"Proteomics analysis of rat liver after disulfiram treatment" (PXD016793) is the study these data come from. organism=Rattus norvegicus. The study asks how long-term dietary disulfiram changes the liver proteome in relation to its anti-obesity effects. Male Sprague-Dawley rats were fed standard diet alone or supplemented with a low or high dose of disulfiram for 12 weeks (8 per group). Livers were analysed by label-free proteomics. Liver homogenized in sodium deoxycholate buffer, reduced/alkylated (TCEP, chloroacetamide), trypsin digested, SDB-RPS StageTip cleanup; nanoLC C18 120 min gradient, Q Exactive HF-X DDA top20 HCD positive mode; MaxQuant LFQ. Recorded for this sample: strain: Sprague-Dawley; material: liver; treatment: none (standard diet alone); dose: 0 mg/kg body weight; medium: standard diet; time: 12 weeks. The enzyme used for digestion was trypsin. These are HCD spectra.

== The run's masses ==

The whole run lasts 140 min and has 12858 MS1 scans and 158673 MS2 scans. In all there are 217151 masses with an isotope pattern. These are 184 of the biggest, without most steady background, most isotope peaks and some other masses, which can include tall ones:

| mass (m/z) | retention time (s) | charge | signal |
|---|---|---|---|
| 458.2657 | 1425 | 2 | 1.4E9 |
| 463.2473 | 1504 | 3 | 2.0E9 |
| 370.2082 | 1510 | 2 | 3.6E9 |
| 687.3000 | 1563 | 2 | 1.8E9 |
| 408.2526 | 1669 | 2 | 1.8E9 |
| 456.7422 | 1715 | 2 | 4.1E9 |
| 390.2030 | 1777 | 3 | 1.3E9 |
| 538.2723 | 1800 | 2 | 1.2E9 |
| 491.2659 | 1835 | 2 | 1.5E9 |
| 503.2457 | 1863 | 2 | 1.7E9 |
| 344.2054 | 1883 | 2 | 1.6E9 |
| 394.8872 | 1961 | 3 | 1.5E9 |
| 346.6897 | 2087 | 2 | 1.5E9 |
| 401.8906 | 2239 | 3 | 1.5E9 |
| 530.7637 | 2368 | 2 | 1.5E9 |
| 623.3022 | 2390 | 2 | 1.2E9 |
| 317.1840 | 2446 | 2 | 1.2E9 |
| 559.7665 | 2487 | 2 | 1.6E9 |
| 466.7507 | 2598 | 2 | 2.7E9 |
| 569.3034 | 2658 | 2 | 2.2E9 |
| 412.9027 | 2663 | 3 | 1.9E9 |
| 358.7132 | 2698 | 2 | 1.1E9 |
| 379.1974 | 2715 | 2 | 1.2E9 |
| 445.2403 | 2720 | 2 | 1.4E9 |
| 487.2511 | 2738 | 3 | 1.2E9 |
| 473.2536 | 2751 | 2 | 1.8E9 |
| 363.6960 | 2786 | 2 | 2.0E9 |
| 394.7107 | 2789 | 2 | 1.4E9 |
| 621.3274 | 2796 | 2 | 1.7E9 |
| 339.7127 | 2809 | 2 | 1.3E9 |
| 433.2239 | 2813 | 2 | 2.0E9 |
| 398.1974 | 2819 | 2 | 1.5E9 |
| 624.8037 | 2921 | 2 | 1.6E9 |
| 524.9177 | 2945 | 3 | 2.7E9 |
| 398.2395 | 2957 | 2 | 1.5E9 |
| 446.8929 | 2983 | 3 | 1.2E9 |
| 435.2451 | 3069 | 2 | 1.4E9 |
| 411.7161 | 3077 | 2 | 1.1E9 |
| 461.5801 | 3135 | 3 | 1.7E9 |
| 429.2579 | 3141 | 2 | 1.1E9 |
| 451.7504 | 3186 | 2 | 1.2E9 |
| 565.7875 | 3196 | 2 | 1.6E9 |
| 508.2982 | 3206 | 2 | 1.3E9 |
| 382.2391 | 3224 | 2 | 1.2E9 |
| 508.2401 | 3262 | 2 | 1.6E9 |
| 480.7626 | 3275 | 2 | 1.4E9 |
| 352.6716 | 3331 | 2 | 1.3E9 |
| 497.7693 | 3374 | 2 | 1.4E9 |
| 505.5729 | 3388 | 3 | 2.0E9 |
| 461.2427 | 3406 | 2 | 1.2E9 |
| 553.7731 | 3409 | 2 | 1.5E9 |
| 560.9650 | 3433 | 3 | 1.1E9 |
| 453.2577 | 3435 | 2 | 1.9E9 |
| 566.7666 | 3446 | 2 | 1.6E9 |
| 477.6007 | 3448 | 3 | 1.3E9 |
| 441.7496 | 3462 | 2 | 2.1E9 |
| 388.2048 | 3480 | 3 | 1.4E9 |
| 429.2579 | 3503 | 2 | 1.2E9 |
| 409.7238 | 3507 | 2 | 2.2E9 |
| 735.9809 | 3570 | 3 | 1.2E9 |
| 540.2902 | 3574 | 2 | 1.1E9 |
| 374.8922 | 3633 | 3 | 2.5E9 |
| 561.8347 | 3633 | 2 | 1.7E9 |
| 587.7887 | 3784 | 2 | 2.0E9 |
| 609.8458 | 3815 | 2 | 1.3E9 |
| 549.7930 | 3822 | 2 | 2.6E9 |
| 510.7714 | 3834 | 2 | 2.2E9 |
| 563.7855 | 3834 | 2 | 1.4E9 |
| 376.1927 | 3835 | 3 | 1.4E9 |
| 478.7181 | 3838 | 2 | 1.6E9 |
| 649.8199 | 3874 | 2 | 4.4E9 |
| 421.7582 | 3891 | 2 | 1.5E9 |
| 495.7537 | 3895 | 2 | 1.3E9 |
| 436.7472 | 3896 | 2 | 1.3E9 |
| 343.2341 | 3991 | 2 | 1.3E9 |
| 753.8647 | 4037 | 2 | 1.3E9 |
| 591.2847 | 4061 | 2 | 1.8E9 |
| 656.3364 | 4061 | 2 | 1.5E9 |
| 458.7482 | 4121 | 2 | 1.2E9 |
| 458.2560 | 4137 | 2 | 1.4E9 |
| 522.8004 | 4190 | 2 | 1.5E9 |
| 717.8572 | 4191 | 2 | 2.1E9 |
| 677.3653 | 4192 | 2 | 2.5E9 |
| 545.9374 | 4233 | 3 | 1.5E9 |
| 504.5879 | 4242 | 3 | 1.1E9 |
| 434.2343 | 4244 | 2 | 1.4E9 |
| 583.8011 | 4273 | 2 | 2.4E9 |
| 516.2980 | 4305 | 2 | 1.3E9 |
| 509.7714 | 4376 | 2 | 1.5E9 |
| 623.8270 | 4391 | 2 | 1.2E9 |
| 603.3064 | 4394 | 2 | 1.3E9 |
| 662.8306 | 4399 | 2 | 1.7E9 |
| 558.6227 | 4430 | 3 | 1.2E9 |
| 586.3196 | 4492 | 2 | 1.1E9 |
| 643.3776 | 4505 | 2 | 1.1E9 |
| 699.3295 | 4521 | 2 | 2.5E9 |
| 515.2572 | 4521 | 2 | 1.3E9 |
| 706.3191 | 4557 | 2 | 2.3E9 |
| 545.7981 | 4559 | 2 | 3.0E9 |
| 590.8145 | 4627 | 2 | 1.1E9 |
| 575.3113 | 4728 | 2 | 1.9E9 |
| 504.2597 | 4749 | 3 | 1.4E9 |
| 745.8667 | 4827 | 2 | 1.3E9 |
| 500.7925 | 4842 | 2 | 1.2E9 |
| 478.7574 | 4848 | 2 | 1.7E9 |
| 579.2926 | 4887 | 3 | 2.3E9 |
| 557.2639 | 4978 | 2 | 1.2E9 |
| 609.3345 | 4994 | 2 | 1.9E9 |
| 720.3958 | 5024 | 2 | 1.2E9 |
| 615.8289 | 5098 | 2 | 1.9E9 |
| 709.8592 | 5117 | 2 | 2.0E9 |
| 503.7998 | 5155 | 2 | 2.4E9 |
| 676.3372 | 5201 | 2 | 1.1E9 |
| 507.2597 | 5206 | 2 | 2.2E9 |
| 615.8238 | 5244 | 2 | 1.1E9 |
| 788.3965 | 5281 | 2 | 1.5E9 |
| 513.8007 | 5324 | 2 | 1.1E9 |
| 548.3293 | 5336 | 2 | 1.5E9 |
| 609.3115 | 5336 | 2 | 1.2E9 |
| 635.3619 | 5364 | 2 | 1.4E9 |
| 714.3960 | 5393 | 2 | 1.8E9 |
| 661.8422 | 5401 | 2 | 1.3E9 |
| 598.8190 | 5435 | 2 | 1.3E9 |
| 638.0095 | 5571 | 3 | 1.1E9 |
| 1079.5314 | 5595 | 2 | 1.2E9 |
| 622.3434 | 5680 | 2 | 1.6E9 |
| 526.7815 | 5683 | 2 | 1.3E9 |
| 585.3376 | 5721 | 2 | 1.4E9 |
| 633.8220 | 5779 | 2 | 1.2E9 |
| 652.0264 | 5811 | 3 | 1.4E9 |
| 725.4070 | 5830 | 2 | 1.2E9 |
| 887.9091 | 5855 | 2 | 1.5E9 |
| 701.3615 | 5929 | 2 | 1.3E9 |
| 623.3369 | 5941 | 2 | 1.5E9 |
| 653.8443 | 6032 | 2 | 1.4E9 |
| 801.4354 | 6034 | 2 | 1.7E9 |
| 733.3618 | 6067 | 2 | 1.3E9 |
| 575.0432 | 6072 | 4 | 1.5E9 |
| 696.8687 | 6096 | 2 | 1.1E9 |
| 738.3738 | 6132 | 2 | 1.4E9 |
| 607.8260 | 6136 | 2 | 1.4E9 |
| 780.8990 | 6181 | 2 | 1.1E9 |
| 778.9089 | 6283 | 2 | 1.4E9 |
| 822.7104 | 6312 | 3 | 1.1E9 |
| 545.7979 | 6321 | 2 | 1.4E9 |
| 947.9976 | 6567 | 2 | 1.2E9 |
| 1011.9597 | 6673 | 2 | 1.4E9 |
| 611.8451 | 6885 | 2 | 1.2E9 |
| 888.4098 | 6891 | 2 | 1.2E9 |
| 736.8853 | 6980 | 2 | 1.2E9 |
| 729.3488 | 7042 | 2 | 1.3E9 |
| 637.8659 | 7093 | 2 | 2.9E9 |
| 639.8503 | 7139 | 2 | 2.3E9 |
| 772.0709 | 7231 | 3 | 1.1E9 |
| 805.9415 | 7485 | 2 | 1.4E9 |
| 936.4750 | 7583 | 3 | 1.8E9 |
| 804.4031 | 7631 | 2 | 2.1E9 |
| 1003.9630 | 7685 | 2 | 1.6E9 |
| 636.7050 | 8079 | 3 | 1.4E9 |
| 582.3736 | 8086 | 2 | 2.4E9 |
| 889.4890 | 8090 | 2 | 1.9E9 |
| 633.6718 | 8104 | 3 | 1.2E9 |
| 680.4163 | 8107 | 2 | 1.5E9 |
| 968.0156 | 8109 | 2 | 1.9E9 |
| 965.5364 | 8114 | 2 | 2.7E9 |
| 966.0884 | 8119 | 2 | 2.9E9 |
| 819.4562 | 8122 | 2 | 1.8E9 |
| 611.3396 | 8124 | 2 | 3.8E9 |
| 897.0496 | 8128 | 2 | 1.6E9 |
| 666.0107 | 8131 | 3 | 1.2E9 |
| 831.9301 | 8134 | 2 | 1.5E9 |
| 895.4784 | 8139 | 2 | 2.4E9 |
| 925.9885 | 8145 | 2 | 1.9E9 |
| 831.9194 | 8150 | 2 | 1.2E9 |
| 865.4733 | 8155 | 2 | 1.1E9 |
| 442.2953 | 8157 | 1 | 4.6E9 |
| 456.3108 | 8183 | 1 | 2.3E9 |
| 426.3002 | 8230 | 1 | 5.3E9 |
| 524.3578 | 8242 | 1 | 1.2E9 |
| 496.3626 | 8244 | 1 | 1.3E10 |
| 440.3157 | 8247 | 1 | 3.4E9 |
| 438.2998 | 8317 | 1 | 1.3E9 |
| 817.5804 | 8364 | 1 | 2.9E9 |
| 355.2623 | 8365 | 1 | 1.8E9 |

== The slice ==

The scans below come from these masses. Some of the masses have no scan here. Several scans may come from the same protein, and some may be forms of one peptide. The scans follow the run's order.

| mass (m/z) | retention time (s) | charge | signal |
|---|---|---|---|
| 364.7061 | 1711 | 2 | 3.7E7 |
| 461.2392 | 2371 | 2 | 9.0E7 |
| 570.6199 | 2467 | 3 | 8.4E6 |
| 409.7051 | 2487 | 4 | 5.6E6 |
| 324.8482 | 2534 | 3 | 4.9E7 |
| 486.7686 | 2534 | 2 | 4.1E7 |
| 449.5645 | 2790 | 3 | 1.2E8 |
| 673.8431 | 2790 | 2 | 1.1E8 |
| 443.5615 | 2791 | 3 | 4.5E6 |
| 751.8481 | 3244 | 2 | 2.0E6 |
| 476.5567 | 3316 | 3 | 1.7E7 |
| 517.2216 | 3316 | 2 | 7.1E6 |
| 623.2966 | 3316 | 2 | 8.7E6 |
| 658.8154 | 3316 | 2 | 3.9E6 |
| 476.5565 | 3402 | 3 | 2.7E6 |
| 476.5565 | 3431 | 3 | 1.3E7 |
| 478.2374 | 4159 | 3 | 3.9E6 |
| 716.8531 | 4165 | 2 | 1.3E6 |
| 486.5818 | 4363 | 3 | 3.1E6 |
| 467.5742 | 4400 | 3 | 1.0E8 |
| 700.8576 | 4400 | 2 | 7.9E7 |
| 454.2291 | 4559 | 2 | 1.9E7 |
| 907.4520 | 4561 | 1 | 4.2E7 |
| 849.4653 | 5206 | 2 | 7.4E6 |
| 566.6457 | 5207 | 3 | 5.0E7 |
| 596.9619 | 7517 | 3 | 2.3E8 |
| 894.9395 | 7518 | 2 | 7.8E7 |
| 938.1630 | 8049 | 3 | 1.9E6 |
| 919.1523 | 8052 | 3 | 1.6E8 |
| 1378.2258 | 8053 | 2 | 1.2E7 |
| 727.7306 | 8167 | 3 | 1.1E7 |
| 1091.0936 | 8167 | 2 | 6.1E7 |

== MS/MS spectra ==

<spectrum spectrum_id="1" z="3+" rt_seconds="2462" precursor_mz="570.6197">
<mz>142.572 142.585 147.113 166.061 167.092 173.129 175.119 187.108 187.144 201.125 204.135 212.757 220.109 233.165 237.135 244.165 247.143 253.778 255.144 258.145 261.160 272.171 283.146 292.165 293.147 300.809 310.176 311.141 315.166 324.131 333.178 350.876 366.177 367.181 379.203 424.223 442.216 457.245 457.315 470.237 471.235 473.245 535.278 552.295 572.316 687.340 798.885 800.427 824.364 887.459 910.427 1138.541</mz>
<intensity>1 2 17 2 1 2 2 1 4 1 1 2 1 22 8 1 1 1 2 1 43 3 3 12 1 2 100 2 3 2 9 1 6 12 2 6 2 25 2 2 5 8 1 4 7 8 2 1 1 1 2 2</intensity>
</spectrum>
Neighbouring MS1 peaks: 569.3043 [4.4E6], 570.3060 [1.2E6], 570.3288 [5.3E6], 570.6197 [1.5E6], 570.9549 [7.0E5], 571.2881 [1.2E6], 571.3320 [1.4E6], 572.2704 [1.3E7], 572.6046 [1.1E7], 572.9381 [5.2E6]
Assignments: 175.119: y1 +R, 272.171: y2 +P, 473.245: y4 +SN, 572.316: y5 +V, 687.340: y6 +D, 800.427: y7 +L, 887.459: y8 +S, 798.885: y13++, 910.427: b7, 1138.541: b9 +LD, 255.144: y2-NH3
Peptide matches: {"IKEH[Carbamidomethyl]EESLDVSNPR": "very low", "IK[Carbamidomethyl]EHEESLDVSNPR": "very low"}

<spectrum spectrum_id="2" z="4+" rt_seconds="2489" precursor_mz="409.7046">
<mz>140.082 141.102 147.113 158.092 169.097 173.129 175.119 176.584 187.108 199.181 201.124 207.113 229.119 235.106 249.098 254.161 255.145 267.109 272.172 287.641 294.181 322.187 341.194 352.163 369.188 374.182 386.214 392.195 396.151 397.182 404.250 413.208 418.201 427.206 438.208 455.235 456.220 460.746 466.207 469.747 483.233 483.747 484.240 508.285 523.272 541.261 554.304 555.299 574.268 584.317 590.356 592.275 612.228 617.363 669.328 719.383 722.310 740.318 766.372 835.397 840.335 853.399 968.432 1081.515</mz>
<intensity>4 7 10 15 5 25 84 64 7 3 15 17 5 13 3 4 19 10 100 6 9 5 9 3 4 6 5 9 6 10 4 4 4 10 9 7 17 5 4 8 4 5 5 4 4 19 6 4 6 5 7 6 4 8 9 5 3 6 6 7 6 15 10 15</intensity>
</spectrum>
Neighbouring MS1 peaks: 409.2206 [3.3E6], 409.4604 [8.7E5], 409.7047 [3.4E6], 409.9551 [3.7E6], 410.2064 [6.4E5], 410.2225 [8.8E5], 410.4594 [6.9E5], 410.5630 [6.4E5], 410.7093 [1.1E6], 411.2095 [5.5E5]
Assignments: 175.119: y1 +R, 272.172: y2 +P, 369.188: y3 +N[Ammonia-loss], 456.220: y4 +S, 508.285: b4, 766.372: b6 +EE, 853.399: b7 +S, 427.206: b7++, 483.747: b8++ +L, 1081.515: b9 +D, 541.261: b9++, 158.092: y1-NH3, 254.161: y2-H2O, 255.145: y2-NH3, 352.163: y3-NH3, 176.584: y3-NH3++, 438.208: y4-H2O, 835.397: b7-H2O, 418.201: b7-H2O++, 169.097: internal VS-H2O, 173.129: internal SL-CO, 187.108: internal VS, 201.124: internal SL, 229.119: internal LD, 249.098: internal EH-H2O, 267.109: internal EH, 396.151: internal EHE
Peptide matches: {"IKEHEESLDVSN[Ammonia-loss]PR": "moderate"}

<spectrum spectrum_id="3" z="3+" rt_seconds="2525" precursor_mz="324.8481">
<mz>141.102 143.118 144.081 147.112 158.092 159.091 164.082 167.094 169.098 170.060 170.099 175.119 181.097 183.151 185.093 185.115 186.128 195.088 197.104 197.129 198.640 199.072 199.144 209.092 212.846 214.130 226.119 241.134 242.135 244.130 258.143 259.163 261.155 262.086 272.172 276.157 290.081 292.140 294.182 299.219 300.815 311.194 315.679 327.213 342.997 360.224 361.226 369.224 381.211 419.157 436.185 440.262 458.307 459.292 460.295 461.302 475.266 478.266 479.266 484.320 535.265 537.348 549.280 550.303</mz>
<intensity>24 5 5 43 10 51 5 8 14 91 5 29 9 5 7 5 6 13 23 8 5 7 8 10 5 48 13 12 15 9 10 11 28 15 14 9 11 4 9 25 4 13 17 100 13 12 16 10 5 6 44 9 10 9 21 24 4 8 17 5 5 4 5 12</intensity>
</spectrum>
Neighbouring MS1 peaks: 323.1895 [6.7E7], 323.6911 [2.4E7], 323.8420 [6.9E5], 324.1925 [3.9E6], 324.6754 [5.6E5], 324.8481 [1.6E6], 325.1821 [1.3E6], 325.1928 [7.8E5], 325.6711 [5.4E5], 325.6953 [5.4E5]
Assignments: 147.112: y1 +K, 276.157: y2 +E, 436.185: y3 +C[Carbamidomethyl], 214.130: b2 +GR, 327.213: b3 +L, 537.348: b5 +PI, 258.143: y2-H2O, 419.157: y3-NH3, 197.104: b2-NH3, 299.219: a3
Peptide matches: {"GRLPIC[Carbamidomethyl]EK": "very high"}

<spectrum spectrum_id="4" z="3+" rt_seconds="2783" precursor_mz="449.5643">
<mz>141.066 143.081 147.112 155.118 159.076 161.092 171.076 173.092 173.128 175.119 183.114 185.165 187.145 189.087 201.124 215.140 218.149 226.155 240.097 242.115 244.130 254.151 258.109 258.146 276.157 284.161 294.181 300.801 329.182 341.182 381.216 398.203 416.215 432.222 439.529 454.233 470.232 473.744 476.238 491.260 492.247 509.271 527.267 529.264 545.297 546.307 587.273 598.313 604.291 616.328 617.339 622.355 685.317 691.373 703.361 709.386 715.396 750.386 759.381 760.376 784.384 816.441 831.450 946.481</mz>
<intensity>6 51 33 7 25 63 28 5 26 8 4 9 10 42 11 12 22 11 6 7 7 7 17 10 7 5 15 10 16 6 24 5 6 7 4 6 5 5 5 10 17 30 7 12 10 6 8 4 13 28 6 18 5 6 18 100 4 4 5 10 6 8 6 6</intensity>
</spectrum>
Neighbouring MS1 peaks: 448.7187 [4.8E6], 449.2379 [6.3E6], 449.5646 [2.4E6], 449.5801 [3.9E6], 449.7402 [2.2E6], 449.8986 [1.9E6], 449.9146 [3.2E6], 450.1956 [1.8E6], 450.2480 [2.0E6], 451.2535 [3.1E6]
Assignments: 147.112: y1 +K, 218.149: y2 +A, 476.238: y4 +EE, 604.291: y5 +Q, 703.361: y6 +V, 831.450: y7 +K, 946.481: y8 +D, 473.744: y8++, 159.076: b2 +GT, 201.124: y2-NH3, 329.182: y3-H2O, 529.264: y9-H2O++, 141.066: b2-H2O, 254.151: b3-H2O
Peptide matches: {"GTIEDKVQEEAK": "very high"}

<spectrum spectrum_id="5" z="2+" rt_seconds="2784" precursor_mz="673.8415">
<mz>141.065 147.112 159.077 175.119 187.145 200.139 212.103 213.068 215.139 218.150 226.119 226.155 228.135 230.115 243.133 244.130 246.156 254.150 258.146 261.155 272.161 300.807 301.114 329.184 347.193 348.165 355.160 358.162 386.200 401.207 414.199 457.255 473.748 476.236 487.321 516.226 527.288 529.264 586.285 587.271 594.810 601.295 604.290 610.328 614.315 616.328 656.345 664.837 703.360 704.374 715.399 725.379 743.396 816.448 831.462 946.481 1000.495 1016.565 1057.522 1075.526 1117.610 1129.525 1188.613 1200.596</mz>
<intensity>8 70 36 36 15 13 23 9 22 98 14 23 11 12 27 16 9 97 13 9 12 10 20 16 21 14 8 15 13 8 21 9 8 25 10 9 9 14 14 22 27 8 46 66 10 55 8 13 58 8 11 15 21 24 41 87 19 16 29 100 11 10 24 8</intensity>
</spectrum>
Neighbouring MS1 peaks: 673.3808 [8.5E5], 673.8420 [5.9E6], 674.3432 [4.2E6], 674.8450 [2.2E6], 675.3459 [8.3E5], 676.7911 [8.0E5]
Same neutral mass as scan 4, in a different charge state and at about the same time. Recurring here: scan 4's y1, y2, y4, y5, y6, y7, y8 and y8++.
Assignments: 147.112: y1 +K, 218.150: y2 +A, 347.193: y3 +E, 476.236: y4 +E, 604.290: y5 +Q, 703.360: y6 +V, 831.462: y7 +K, 946.481: y8 +D, 473.748: y8++, 1075.526: y9 +E, 1188.613: y10 +I, 594.810: y10++, 159.077: b2 +GT, 272.161: b3 +I, 401.207: b4 +E, 516.226: b5 +D, 743.396: b7 +KV, 1000.495: b9 +QE, 1129.525: b10 +E, 1200.596: b11 +A, 200.139: y2-H2O, 329.184: y3-H2O, 586.285: y5-H2O, 587.271: y5-NH3, 1057.522: y9-H2O, 529.264: y9-H2O++, 141.065: b2-H2O, 254.150: b3-H2O, 725.379: b7-H2O, 664.837: parent-H2O++, 187.145: internal TI-CO, 215.139: internal TI, 228.135: internal VQ, 243.133: internal IE, 244.130: internal DK, 358.162: internal IED
Peptide matches: {"GTIEDKVQEEAK": "very high"}
Looks chimeric with: ASATSLTVPKDEK, charge 2, m/z 673.86; its peaks: 230.115: b3, 616.328: y5, 715.399: y6, 816.448: y7, 1016.565: y9, 1117.610: y10

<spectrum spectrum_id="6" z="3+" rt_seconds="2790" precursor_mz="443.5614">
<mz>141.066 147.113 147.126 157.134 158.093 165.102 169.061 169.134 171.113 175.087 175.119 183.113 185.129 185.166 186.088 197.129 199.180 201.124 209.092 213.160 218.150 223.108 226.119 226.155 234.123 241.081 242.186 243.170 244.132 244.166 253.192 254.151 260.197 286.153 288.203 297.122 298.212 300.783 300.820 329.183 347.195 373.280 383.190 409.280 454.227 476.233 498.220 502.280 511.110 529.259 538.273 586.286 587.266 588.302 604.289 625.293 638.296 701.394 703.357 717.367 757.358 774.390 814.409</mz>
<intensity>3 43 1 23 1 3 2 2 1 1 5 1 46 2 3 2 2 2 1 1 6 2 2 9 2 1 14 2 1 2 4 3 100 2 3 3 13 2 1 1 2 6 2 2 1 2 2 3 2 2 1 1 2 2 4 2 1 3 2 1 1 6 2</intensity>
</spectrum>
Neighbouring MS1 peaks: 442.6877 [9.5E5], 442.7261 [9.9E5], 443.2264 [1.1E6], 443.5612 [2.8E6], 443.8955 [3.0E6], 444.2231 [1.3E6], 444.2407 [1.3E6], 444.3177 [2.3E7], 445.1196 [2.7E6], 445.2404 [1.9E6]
Assignments: 147.113: y1 +K, 218.150: y2 +A, 347.195: y3 +E, 476.233: y4 +E, 604.289: y5 +Q, 703.357: y6 +V, 538.273: y9++ +EDK, 141.066: b2 +GT[Dehydrated], 254.151: b3 +I, 383.190: b4 +E, 498.220: b5 +D, 201.124: y2-NH3, 329.183: y3-H2O, 586.286: y5-H2O, 587.266: y5-NH3, 529.259: y9-H2O++, 226.155: a3
Peptide matches: {"GT[Dehydrated]IEDKVQEEAK": "low", "GTIED[Dehydrated]KVQEEAK": "very low", "GTIE[Dehydrated]DKVQEEAK": "very low"}

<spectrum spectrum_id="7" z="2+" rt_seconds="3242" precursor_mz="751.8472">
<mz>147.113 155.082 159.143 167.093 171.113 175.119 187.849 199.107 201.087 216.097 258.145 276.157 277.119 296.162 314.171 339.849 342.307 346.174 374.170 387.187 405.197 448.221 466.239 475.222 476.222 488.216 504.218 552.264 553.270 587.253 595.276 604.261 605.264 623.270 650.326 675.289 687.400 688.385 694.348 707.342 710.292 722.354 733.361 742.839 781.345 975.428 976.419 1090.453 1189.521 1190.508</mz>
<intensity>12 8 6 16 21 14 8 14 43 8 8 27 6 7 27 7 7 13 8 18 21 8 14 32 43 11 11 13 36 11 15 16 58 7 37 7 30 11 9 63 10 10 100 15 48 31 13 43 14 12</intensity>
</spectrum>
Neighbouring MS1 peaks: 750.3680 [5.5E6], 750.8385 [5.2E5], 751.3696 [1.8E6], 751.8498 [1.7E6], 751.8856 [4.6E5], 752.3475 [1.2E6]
Assignments: 175.119: y1 +R, 466.239: y4 +FSG, 595.276: y5 +E, 781.345: y7 +GE, 975.428: y8 +H[Carbamidomethyl], 488.216: y8++, 1090.453: y9 +D, 1189.521: y10 +V, 201.087: b2 +EA, 314.171: b3 +L, 296.162: b3-H2O, 742.839: parent-H2O++
Peptide matches: {"EALVDH[Carbamidomethyl]GEEFSGR": "moderate"}

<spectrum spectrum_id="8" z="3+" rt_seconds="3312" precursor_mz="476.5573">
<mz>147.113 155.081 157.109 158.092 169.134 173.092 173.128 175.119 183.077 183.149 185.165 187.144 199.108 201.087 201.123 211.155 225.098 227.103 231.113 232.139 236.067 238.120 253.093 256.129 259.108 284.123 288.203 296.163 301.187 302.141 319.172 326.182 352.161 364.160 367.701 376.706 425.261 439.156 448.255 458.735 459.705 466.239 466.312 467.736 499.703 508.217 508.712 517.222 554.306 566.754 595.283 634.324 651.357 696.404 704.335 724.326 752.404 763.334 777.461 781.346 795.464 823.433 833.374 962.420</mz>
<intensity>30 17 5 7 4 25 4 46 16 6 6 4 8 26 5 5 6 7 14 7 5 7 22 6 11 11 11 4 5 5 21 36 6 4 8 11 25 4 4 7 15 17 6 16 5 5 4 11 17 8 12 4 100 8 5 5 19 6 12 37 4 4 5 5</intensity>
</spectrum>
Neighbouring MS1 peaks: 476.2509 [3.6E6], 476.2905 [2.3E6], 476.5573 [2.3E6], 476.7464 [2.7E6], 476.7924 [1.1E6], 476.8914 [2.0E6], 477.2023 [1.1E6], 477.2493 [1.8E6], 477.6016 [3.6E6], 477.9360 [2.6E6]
Assignments: 175.119: y1 +R, 232.139: y2 +G, 319.172: y3 +S, 466.239: y4 +F, 595.283: y5 +E, 724.326: y6 +E, 781.346: y7 +G, 459.705: y8++ +H, 517.222: y9++ +D, 566.754: y10++ +V, 183.077: b2 +[Glu->pyro-Glu]-EA, 296.163: b3 +L, 704.335: b7, 833.374: b8 +E, 962.420: b9 +E, 157.109: y1-H2O, 158.092: y1-NH3, 763.334: y7-H2O, 508.217: y9-H2O++, 155.081: a2, 352.161: internal VDH, 439.156: internal DHGE
Peptide matches: {"[Glu->pyro-Glu]-EALVDHGEEFSGR": "moderate"}

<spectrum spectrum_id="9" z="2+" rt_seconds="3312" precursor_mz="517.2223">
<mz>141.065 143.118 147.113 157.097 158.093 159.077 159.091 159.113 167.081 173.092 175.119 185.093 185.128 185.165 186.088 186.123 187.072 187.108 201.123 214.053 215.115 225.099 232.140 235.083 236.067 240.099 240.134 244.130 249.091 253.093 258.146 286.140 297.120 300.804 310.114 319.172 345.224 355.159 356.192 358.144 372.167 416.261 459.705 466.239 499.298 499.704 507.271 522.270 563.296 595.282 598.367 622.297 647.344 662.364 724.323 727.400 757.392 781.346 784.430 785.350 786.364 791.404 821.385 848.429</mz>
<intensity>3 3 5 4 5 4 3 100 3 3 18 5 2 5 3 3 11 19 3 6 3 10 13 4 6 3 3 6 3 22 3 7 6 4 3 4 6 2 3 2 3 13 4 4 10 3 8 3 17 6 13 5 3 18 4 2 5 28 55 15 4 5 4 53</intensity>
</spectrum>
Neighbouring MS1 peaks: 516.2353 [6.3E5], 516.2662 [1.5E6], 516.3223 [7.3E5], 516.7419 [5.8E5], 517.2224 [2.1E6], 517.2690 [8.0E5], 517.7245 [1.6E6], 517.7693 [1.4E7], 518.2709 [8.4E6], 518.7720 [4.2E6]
Assignments: 175.119: y1 +R, 232.140: y2 +G, 319.172: y3 +S, 466.239: y4 +F, 595.282: y5 +E, 724.323: y6 +E, 781.346: y7 +G, 459.705: y8++ +H, 253.093: b2 +DH, 310.114: b3 +G, 158.093: y1-NH3, 215.115: y2-NH3, 235.083: b2-H2O, 225.099: a2
Peptide matches: {"DHGEEFSGR": "very high"}

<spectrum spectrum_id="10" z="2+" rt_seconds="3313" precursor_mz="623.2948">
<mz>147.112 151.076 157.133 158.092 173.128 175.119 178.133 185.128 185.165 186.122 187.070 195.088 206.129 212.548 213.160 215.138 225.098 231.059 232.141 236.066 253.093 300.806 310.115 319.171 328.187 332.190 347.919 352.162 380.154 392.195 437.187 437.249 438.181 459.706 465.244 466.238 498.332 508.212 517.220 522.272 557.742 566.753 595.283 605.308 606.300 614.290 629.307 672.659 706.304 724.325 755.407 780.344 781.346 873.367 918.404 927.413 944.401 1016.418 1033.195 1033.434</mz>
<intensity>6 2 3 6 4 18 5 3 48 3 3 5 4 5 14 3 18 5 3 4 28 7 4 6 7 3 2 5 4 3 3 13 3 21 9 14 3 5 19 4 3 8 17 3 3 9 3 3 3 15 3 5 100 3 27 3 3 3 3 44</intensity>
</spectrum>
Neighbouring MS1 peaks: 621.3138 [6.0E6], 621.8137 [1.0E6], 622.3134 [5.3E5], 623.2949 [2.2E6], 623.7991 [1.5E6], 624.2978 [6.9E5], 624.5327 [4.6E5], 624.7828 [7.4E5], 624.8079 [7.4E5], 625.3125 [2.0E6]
Compared with scan 9, the neutral mass is about 212.14 Da heavier. The two peak together, so the shorter may have broken off the longer in the ion source. Recurring here: scan 9's y1, y2, y3, y4, y5, y6, y7 and y8++. Shifted by that mass: scan 9's b2 to 465.244 (b4 here), b3 to 522.272 (b5 here).
Assignments: 175.119: y1 +R, 232.141: y2 +G, 319.171: y3 +S, 466.238: y4 +F, 595.283: y5 +E, 724.325: y6 +E, 781.346: y7 +G, 918.404: y8 +H, 459.706: y8++, 1033.434: y9 +D, 517.220: y9++, 566.753: y10++ +V, 213.160: b2 +LV, 328.187: b3 +D, 465.244: b4 +H, 522.272: b5 +G, 780.344: b7 +EE, 927.413: b8 +F, 158.092: y1-NH3, 706.304: y6-H2O, 1016.418: y9-NH3, 508.212: y9-H2O++, 557.742: y10-H2O++, 185.165: a2, 437.249: a4, 614.290: parent-H2O++, 187.070: internal GE, 195.088: internal HG, 225.098: internal DH-CO, 253.093: internal DH, 310.115: internal DHG, 352.162: internal VDH
Peptide matches: {"LVDHGEEFSGR": "very high"}

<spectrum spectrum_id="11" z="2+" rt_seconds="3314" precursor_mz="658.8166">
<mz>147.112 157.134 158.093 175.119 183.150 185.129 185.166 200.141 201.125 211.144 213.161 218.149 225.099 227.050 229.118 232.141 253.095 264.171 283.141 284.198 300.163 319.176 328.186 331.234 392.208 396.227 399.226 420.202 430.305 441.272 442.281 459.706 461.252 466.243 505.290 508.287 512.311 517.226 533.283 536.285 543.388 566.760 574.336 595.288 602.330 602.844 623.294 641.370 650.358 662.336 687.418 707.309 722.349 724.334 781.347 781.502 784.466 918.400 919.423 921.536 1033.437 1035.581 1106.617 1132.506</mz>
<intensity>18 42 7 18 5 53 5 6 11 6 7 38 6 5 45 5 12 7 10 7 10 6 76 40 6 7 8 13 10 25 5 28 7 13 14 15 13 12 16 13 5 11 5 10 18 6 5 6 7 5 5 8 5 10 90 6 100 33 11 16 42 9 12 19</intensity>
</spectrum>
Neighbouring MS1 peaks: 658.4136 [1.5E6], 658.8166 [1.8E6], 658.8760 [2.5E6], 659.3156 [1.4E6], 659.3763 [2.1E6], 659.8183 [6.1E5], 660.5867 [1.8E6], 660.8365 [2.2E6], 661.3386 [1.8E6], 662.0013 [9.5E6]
Compared with scan 10, the neutral mass is about 71.04 Da heavier. The two peak together, so the shorter may have broken off the longer in the ion source. The peaks in common include scan 10's y5, y6, y7, y8, y8++, y9, y9++ and y10++. Moved by the same mass: scan 10's b2 to 284.198 (b3 here), b3 to 399.226 (b4 here), b4 to 536.285 (b5 here).
Assignments: 175.119: y1 +R, 232.141: y2 +G, 319.176: y3 +S, 466.243: y4 +F, 595.288: y5 +E, 724.334: y6 +E, 781.347: y7 +G, 918.400: y8 +H, 459.706: y8++, 1033.437: y9 +D, 517.226: y9++, 1132.506: y10 +V, 566.760: y10++, 623.294: y11++ +L, 185.129: b2 +AL, 284.198: b3 +V, 399.226: b4 +D, 536.285: b5 +H, 722.349: b7 +GE, 158.093: y1-NH3, 707.309: y6-NH3, 157.134: a2, 508.287: a5, 185.166: internal LV-CO, 213.161: internal LV, 225.099: internal DH-CO, 253.095: internal DH, 328.186: internal LVD
Peptide matches: {"ALVDHGEEFSGR": "very high"}

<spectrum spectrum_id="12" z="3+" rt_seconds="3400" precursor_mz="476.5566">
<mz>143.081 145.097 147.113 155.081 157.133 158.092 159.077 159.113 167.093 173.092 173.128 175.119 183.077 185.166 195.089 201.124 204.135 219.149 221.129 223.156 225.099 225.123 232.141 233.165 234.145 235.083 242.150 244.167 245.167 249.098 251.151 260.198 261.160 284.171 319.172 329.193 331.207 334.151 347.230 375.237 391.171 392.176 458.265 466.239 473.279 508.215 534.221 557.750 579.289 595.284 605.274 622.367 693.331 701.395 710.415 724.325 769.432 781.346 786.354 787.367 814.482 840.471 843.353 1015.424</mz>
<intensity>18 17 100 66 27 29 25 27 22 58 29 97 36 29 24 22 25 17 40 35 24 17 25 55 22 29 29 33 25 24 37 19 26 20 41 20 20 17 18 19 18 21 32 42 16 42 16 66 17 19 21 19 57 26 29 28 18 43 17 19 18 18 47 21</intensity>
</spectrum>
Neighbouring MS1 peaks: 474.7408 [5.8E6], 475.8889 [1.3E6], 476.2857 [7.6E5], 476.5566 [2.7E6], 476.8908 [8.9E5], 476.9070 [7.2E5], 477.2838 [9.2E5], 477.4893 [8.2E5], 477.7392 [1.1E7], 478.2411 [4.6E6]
Compared with scan 11, this peptide measures about 111.03 Da heavier. Recurring here: scan 11's y1, y2, y3, y4, y5, y6 and y7.
Assignments: 175.119: y1 +R, 232.141: y2 +G, 319.172: y3 +S, 466.239: y4 +F, 595.284: y5 +E, 724.325: y6 +E, 781.346: y7 +G, 1015.424: y9 +D[Dehydrated]H, 508.215: y9++, 557.750: y10++ +V, 158.092: y1-NH3, 183.077: b2-H2O, 173.092: a2, 334.151: internal VD[Dehydrated]H, 391.171: internal VD[Dehydrated]HG
Peptide matches: {"EALVD[Dehydrated]HGEEFSGR": "high"}

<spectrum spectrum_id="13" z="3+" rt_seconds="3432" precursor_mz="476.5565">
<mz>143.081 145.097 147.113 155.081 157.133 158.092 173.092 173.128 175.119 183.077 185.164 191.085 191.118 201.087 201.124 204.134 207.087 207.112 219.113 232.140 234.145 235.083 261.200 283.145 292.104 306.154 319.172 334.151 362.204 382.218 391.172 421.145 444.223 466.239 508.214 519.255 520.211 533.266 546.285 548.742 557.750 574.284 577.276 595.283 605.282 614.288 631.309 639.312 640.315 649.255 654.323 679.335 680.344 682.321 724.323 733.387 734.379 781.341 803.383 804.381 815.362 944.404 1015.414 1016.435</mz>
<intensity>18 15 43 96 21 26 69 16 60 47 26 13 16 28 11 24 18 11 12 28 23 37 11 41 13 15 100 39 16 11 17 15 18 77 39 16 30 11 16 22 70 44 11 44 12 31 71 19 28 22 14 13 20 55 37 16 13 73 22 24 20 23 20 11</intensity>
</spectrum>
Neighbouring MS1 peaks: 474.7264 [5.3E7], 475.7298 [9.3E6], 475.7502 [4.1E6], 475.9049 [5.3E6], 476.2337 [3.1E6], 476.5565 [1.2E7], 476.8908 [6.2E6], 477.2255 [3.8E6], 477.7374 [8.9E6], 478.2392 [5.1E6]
The same precursor as scan 12. The peaks in common include that scan's y3, y4, y5, y6, y7, y9, y9++ and y10++.
Assignments: 175.119: y1 +R, 232.140: y2 +G, 319.172: y3 +S, 466.239: y4 +F, 595.283: y5 +E, 724.323: y6 +E, 781.341: y7 +G, 391.172: y7++, 1015.414: y9 +D[Dehydrated]H, 508.214: y9++, 557.750: y10++ +V, 614.288: y11++ +L, 201.087: b2 +EA, 158.092: y1-NH3, 577.276: y5-H2O, 548.742: y10-H2O++, 605.282: y11-H2O++, 183.077: b2-H2O, 815.362: b8-H2O, 944.404: b9-H2O, 173.092: a2, 207.087: internal D[Dehydrated]H-CO, 235.083: internal D[Dehydrated]H, 292.104: internal D[Dehydrated]HG, 334.151: internal VD[Dehydrated]H, 421.145: internal D[Dehydrated]HGE
Peptide matches: {"EALVD[Dehydrated]HGEEFSGR": "high"}

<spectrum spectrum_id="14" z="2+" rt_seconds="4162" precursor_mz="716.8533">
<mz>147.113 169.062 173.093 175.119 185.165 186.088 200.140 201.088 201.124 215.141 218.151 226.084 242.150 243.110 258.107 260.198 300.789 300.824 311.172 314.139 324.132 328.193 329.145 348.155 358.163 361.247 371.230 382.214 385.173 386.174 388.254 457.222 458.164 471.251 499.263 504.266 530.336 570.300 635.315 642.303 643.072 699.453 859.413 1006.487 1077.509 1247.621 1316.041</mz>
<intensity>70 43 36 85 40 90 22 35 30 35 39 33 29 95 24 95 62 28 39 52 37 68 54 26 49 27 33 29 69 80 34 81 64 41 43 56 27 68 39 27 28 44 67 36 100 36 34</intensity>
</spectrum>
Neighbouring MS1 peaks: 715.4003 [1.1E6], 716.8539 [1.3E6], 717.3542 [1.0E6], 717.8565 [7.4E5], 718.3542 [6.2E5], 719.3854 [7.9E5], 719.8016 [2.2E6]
Assignments: 147.113: y1 +K, 635.315: y5, 859.413: y7 +SH, 1006.487: y8 +F, 1077.509: y9 +A, 1247.621: y11 +GI, 186.088: b2 +GQ, 243.110: b3 +G, 348.155: y2-NH3, 169.062: b2-NH3, 226.084: b3-NH3, 242.150: internal GIA
Peptide matches: {"GQGIAFSHGNVW[Dioxidation]K": "high"}

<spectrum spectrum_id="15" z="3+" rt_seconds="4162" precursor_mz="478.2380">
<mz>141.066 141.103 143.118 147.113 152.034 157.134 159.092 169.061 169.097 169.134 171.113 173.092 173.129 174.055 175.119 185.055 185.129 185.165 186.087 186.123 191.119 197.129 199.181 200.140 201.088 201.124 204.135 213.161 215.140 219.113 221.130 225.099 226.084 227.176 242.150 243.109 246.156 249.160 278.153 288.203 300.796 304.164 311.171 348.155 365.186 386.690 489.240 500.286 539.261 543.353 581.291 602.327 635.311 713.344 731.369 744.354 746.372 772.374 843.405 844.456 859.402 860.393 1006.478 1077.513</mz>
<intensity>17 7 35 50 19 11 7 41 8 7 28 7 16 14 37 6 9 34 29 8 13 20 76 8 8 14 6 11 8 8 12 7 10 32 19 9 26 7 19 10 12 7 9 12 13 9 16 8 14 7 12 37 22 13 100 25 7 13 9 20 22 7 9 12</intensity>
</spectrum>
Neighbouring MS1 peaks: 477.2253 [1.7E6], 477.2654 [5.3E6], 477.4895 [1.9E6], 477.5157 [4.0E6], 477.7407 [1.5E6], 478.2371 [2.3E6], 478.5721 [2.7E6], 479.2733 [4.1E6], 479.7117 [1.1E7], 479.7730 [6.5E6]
Same neutral mass as scan 14, at another charge and at about the same time. Shared peaks include that scan's b2, b3, y1, y5, y7, y8 and y9.
Assignments: 147.113: y1 +K, 365.186: y2 +W[Dioxidation], 635.311: y5 +GNV, 772.374: y6 +H, 386.690: y6++, 859.402: y7 +S, 1006.478: y8 +F, 1077.513: y9 +A, 539.261: y9++, 186.087: b2 +GQ, 243.109: b3 +G, 348.155: y2-NH3, 169.061: b2-NH3, 225.099: b3-H2O, 226.084: b3-NH3, 242.150: internal GIA, 159.092: immonium W
Peptide matches: {"GQGIAFSHGNVW[Dioxidation]K": "high"}

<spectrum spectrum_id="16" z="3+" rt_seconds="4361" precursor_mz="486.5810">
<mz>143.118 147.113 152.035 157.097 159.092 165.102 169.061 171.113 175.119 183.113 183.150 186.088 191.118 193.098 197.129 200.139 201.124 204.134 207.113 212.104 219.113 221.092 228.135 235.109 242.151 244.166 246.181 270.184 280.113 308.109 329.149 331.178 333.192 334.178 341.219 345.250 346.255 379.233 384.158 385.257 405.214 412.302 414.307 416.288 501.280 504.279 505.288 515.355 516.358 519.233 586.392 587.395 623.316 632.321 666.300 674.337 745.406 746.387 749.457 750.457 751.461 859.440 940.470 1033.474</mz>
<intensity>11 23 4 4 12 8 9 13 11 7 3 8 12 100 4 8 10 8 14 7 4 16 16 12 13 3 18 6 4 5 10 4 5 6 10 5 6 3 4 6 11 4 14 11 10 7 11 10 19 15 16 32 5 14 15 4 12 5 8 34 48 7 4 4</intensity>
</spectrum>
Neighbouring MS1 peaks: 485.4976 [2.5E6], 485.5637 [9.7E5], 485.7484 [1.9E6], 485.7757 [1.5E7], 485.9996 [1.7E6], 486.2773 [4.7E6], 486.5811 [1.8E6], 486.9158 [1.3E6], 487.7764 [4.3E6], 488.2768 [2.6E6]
Assignments: no ion series assigned
Peptide matches: unknown

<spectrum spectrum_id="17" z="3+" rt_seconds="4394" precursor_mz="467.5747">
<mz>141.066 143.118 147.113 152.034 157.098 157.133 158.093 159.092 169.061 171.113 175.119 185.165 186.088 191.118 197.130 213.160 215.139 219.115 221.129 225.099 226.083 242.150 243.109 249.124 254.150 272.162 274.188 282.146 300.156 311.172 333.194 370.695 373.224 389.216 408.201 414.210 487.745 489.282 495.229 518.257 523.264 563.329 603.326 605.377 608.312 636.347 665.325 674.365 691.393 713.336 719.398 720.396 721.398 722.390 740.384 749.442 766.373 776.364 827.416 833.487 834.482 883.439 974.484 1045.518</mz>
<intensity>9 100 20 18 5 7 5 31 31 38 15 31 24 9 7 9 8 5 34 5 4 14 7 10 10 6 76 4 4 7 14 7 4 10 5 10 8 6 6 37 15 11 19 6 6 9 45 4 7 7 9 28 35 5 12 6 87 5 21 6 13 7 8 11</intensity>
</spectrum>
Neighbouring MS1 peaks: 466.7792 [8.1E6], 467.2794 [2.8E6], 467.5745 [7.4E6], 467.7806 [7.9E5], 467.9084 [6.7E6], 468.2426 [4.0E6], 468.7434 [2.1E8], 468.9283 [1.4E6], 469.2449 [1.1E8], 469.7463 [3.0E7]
Relative to scan 14, this peptide measures about 31.99 Da lighter. Shared peaks include that scan's b2, b3 and y1. Moved by the same mass: scan 14's y5 to 603.326, y7 to 827.416, y8 to 974.484, y9 to 1045.518.
Assignments: 147.113: y1 +K, 333.194: y2 +W, 603.326: y5 +GNV, 740.384: y6 +H, 370.695: y6++, 827.416: y7 +S, 414.210: y7++, 974.484: y8 +F, 487.745: y8++, 1045.518: y9 +A, 523.264: y9++, 608.312: y11++ +GI, 186.088: b2 +GQ, 243.109: b3 +G, 169.061: b2-NH3, 225.099: b3-H2O, 226.083: b3-NH3, 158.093: a2, 242.150: internal GIA, 389.216: internal GIAF, 408.201: internal HGNV, 159.092: immonium W
Peptide matches: {"GQGIAFSHGNVWK": "very high"}

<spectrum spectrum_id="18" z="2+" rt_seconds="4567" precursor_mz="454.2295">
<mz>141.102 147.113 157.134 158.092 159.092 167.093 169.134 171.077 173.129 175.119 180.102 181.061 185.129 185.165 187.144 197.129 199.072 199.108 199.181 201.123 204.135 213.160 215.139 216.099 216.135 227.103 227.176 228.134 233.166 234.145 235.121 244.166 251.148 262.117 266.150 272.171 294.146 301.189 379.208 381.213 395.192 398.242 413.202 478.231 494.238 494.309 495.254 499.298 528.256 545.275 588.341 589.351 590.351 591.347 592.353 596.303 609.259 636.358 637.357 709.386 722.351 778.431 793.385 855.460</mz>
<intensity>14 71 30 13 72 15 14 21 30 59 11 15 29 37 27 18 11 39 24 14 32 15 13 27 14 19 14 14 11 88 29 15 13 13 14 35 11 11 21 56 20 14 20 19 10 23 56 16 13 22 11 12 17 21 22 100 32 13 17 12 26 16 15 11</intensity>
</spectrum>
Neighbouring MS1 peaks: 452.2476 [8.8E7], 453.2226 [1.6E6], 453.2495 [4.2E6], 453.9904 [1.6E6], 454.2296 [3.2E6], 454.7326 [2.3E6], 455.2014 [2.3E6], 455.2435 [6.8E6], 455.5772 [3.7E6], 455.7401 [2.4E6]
Assignments: 147.113: y1 +K, 234.145: y2 +S, 381.213: y3 +F, 495.254: y4 +N, 596.303: y5 +T, 709.386: y6 +L, 199.072: b2 +[Gln->pyro-Glu]-QS, 413.202: b4 +LT, 216.135: y2-H2O, 478.231: y4-NH3, 181.061: b2-H2O, 294.146: b3-H2O, 395.192: b4-H2O, 171.077: a2
Peptide matches: {"[Gln->pyro-Glu]-QSLTNFSK": "very high"}

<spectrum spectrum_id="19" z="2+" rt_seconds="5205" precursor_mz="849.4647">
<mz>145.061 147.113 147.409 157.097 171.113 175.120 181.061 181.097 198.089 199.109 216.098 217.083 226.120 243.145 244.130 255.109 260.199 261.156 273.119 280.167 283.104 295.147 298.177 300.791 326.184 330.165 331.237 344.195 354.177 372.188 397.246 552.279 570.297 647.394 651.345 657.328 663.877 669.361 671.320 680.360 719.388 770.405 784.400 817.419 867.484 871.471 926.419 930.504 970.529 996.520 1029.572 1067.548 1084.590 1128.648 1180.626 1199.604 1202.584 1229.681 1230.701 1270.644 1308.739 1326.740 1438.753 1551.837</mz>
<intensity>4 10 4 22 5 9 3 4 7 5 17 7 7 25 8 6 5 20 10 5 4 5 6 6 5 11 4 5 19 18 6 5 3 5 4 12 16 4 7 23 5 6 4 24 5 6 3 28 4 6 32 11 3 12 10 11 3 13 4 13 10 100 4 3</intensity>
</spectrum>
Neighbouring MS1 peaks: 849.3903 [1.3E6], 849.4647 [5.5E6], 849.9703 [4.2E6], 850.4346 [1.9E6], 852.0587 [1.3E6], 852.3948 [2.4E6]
Assignments: 147.113: y1 +K, 260.199: y2 +L, 331.237: y3 +A, 680.360: y6 +GYE, 817.419: y7 +H, 930.504: y8 +L, 1029.572: y9 +V, 1128.648: y10 +V, 1229.681: y11 +T, 1326.740: y12 +P, 663.877: y12++, 157.097: b2 +VG, 244.130: b3 +S, 372.188: b4 +Q, 570.297: b6 +PT, 669.361: b7 +V, 1438.753: b14, 1551.837: b15 +L, 1308.739: y12-H2O, 719.388: y13-NH3++, 226.120: b3-H2O, 354.177: b4-H2O, 552.279: b6-H2O, 651.345: b7-H2O, 344.195: a4, 145.061: internal GS, 171.113: internal PT-CO, 181.097: internal PT-H2O, 198.089: internal SQ-H2O, 199.109: internal PT, 216.098: internal SQ, 255.109: internal GSQ-H2O, 273.119: internal GSQ, 280.167: internal PTV-H2O, 298.177: internal PTV, 397.246: internal PTVV
Peptide matches: {"VGSQPTVVLHGYEALK": "very high"}

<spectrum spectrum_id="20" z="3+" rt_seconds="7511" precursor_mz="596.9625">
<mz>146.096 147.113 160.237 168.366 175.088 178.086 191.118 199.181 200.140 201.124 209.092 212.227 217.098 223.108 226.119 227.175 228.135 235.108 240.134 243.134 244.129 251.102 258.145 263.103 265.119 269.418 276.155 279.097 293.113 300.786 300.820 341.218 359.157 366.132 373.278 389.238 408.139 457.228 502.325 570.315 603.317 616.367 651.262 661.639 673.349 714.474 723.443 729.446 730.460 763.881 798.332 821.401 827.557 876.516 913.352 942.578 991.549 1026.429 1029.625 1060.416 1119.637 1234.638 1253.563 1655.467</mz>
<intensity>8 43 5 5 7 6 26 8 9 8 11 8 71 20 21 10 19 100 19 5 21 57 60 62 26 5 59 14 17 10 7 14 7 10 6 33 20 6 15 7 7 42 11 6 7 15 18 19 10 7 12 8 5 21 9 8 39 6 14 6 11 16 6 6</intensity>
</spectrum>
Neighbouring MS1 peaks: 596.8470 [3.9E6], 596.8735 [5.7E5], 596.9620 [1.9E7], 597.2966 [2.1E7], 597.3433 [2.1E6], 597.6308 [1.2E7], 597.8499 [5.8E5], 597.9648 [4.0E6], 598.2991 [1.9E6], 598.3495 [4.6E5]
Assignments: 147.113: y1 +K, 276.155: y2 +E, 389.238: y3 +I, 502.325: y4 +L, 616.367: y5 +N, 729.446: y6 +L, 876.516: y7 +F, 991.549: y8 +D, 1119.637: y9 +K, 763.881: y12++ +YED, 821.401: y13++ +D, 263.103: b2 +FD, 798.332: b6, 913.352: b7 +D, 1060.416: b8 +F, 258.145: y2-H2O, 673.349: y11-H2O++, 235.108: a2, 199.181: internal LI-CO, 200.140: internal LN-CO, 227.175: internal LI, 228.135: internal LN, 243.134: internal IE, 244.129: internal DK, 265.119: internal YE-CO, 279.097: internal DY, 293.113: internal YE, 341.218: internal LNL, 359.157: internal DKD, 408.139: internal DYE
Peptide matches: {"FDYEDKDFLNLIEK": "very high"}
Looks chimeric with: YSDIDIILLK, charge 2, m/z 596.85; its peaks: 251.102: b2, 373.278: y3, 714.474: y6, 827.557: y7, 942.578: y8

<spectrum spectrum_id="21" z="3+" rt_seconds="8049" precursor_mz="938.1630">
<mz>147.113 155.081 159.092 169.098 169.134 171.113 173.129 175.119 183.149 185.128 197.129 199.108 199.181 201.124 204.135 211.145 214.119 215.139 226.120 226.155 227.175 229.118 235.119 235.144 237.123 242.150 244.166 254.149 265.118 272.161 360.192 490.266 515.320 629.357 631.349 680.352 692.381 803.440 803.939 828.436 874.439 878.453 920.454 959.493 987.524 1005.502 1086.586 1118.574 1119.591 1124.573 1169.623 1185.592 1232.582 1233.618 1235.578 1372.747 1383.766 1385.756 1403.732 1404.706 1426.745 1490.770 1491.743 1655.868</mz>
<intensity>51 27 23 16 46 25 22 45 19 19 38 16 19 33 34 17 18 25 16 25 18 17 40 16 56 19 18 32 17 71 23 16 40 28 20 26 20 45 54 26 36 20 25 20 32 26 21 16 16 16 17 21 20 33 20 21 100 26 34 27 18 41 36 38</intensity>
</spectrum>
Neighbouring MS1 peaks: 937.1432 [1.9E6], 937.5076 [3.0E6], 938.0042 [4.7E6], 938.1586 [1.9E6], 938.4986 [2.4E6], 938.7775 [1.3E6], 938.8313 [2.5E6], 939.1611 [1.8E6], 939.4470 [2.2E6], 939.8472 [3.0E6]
Assignments: 147.113: y1 +K, 680.352: y6, 874.439: y7 +H[Carbamidomethyl], 987.524: y8 +L, 1086.586: y9 +V, 1383.766: y12 +PTV, 692.381: y12++, 1655.868: y15 +GSQ, 828.436: y15++, 959.493: y17++ +YV, 265.118: b2 +TY, 237.123: a2, 254.149: internal GPV, 360.192: internal PVY
Peptide matches: {"TYGPVYTLYVGSQPTVVLH[Carbamidomethyl]GYEALK": "very low"}

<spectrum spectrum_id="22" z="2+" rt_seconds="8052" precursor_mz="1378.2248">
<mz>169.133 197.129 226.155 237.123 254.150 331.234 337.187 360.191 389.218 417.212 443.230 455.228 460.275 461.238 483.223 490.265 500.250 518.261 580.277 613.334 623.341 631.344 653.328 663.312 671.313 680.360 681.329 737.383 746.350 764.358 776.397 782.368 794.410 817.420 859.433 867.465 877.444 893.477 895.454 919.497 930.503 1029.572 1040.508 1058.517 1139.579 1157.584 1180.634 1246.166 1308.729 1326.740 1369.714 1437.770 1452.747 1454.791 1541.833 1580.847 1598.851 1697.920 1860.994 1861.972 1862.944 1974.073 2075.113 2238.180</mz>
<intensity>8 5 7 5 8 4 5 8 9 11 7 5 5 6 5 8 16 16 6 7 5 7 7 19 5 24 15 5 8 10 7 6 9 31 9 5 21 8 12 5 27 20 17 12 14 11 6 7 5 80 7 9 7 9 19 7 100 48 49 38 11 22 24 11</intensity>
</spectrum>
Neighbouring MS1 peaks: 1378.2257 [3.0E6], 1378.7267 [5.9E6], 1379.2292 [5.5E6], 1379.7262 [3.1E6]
Compared with scan 19, this peptide measures about 1057.52 Da heavier. Recurring here: that scan's y3, y6, y7, y8, y9 and y12.
Assignments: 331.234: y3 +ALK, 460.275: y4 +E, 623.341: y5 +Y, 680.360: y6 +G, 817.420: y7 +H, 930.503: y8 +L, 1029.572: y9 +V, 1326.740: y12 +PTV, 1454.791: y13 +Q, 1541.833: y14 +S, 1598.851: y15 +G, 1697.920: y16 +V, 1860.994: y17 +Y, 1974.073: y18 +L, 2075.113: y19 +T, 2238.180: y20 +Y, 1246.166: y23++ +GPV, 518.261: b5, 681.329: b6 +Y, 782.368: b7 +T, 895.454: b8 +L, 1058.517: b9 +Y, 1157.584: b10 +V, 1308.729: y12-H2O, 1437.770: y13-NH3, 1580.847: y15-H2O, 500.250: b5-H2O, 663.312: b6-H2O, 764.358: b7-H2O, 877.444: b8-H2O, 1040.508: b9-H2O, 1139.579: b10-H2O, 237.123: a2, 490.265: a5, 653.328: a6, 867.465: a8, 1369.714: parent-NH3++, 169.133: internal PV-CO, 197.129: internal PV, 254.150: internal GPV, 360.191: internal PVY, 417.212: internal YGPV, 461.238: internal PVYT, 737.383: internal PVYTLY
Peptide matches: {"TYGPVYTLYVGSQPTVVLHGYEALK": "very high"}

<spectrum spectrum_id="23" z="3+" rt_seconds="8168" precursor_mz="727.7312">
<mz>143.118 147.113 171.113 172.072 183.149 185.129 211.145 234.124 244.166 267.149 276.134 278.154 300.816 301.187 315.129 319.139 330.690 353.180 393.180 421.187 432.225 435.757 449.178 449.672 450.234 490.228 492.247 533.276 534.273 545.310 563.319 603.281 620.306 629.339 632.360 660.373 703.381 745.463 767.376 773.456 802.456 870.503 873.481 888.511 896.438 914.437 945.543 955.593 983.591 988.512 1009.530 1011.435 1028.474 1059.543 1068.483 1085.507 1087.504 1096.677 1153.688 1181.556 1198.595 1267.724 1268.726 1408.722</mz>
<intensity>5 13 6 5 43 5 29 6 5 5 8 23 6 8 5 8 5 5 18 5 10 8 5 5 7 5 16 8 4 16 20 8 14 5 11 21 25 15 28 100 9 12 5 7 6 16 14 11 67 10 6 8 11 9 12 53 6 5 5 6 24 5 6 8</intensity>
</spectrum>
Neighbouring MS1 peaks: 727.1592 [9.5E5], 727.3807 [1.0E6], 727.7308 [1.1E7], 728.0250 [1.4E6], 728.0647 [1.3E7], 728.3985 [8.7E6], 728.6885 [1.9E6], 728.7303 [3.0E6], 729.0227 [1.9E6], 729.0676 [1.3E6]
Assignments: 147.113: y1 +K, 278.154: y2 +M, 393.180: y3 +D, 492.247: y4 +V, 620.306: y5 +Q, 767.376: y6 +F, 914.437: y7 +F, 1028.474: y8 +N, 1085.507: y9 +G, 1198.595: y10 +I, 1408.722: y12 +PI, 211.145: b2 +LP, 563.319: b6, 660.373: b7 +P, 773.456: b8 +L, 870.503: b9 +P, 983.591: b10 +I, 1096.677: b11 +I, 1153.688: b12 +G, 1267.724: b13 +N, 603.281: y5-NH3, 896.438: y7-H2O, 1068.483: y9-NH3, 1181.556: y10-NH3, 545.310: b6-H2O, 183.149: a2, 745.463: a8, 955.593: a10, 143.118: internal IG-CO, 171.113: internal IG, 172.072: internal GN, 276.134: internal FQ, 319.139: internal GNF, 353.180: internal PGPT, 432.225: internal IGNF, 450.234: internal PPGPT, 490.228: internal FQVD, 1268.726: b13 13C
Peptide matches: {"LPPGPTPLPIIGNFFQVDMK": "very high"}

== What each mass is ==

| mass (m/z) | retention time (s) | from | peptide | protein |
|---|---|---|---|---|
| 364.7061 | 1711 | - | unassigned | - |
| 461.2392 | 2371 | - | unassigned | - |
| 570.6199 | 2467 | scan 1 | IKEH[Carbamidomethyl]EESLDVSNPR (only a guess) | Cyp2c13 (or a close relative), if the peptide is right |
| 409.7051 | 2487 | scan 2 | IKEHEESLDVSN[Ammonia-loss]PR (uncertain) | Cyp2c13 (or a close relative), if the peptide is right |
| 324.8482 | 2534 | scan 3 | GRLPIC[Carbamidomethyl]EK | Cyp2c13 |
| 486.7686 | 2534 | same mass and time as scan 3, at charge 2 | GRLPIC[Carbamidomethyl]EK | Cyp2c13 |
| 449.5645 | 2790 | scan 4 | GTIEDKVQEEAK | Cyp2c13 |
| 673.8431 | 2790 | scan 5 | GTIEDKVQEEAK | Cyp2c13 |
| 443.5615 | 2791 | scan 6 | GT[Dehydrated]IEDKVQEEAK (site uncertain) | Cyp2c13 |
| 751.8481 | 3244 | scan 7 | EALVDH[Carbamidomethyl]GEEFSGR (uncertain) | Cyp2c13, if the peptide is right |
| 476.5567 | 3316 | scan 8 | [Glu->pyro-Glu]-EALVDHGEEFSGR (uncertain) | Cyp2c13, if the peptide is right |
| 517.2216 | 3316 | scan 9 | DHGEEFSGR | Cyp2c13 |
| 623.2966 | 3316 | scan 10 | LVDHGEEFSGR | Cyp2c13 |
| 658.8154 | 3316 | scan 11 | ALVDHGEEFSGR | Cyp2c13 |
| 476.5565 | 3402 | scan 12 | EALVD[Dehydrated]HGEEFSGR | Cyp2c13 |
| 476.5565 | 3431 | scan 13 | EALVD[Dehydrated]HGEEFSGR | Cyp2c13 |
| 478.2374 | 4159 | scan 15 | GQGIAFSHGNVW[Dioxidation]K | Cyp2c13 |
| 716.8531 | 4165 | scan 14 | GQGIAFSHGNVW[Dioxidation]K | Cyp2c13 |
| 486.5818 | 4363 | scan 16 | unassigned | - |
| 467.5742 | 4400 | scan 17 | GQGIAFSHGNVWK | Cyp2c13 |
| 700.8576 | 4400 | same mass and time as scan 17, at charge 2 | GQGIAFSHGNVWK | Cyp2c13 |
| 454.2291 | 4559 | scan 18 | [Gln->pyro-Glu]-QSLTNFSK | Cyp2c13 |
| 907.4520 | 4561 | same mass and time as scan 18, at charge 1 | [Gln->pyro-Glu]-QSLTNFSK | Cyp2c13 |
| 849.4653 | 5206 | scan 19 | VGSQPTVVLHGYEALK | Cyp2c13 |
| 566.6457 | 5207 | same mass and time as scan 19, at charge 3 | VGSQPTVVLHGYEALK | Cyp2c13 |
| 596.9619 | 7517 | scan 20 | FDYEDKDFLNLIEK | Cyp2c13 |
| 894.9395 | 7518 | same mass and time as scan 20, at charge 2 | FDYEDKDFLNLIEK | Cyp2c13 |
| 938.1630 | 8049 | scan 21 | TYGPVYTLYVGSQPTVVLH[Carbamidomethyl]GYEALK (only a guess) | Cyp2c13, if the peptide is right |
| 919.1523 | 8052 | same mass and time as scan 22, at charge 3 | TYGPVYTLYVGSQPTVVLHGYEALK | Cyp2c13 |
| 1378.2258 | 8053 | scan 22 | TYGPVYTLYVGSQPTVVLHGYEALK | Cyp2c13 |
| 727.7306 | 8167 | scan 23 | LPPGPTPLPIIGNFFQVDMK | Cyp2c13 |
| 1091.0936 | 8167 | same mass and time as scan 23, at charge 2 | LPPGPTPLPIIGNFFQVDMK | Cyp2c13 |

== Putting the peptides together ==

- Scans 3, 4, 5, 6, 9, 10, 11, 12, 13, 14, 15, 17, 18, 19, 20, 22 and 23: 12 peptides of Cytochrome P450 2C13, male-specific (Cyp2c13, P20814). These scans cover residues 29-48, 52-105, 109-121, 139-150 and 187-200 of its 490 residues. Scans 1, 2, 7, 8 and 21 may belong here too.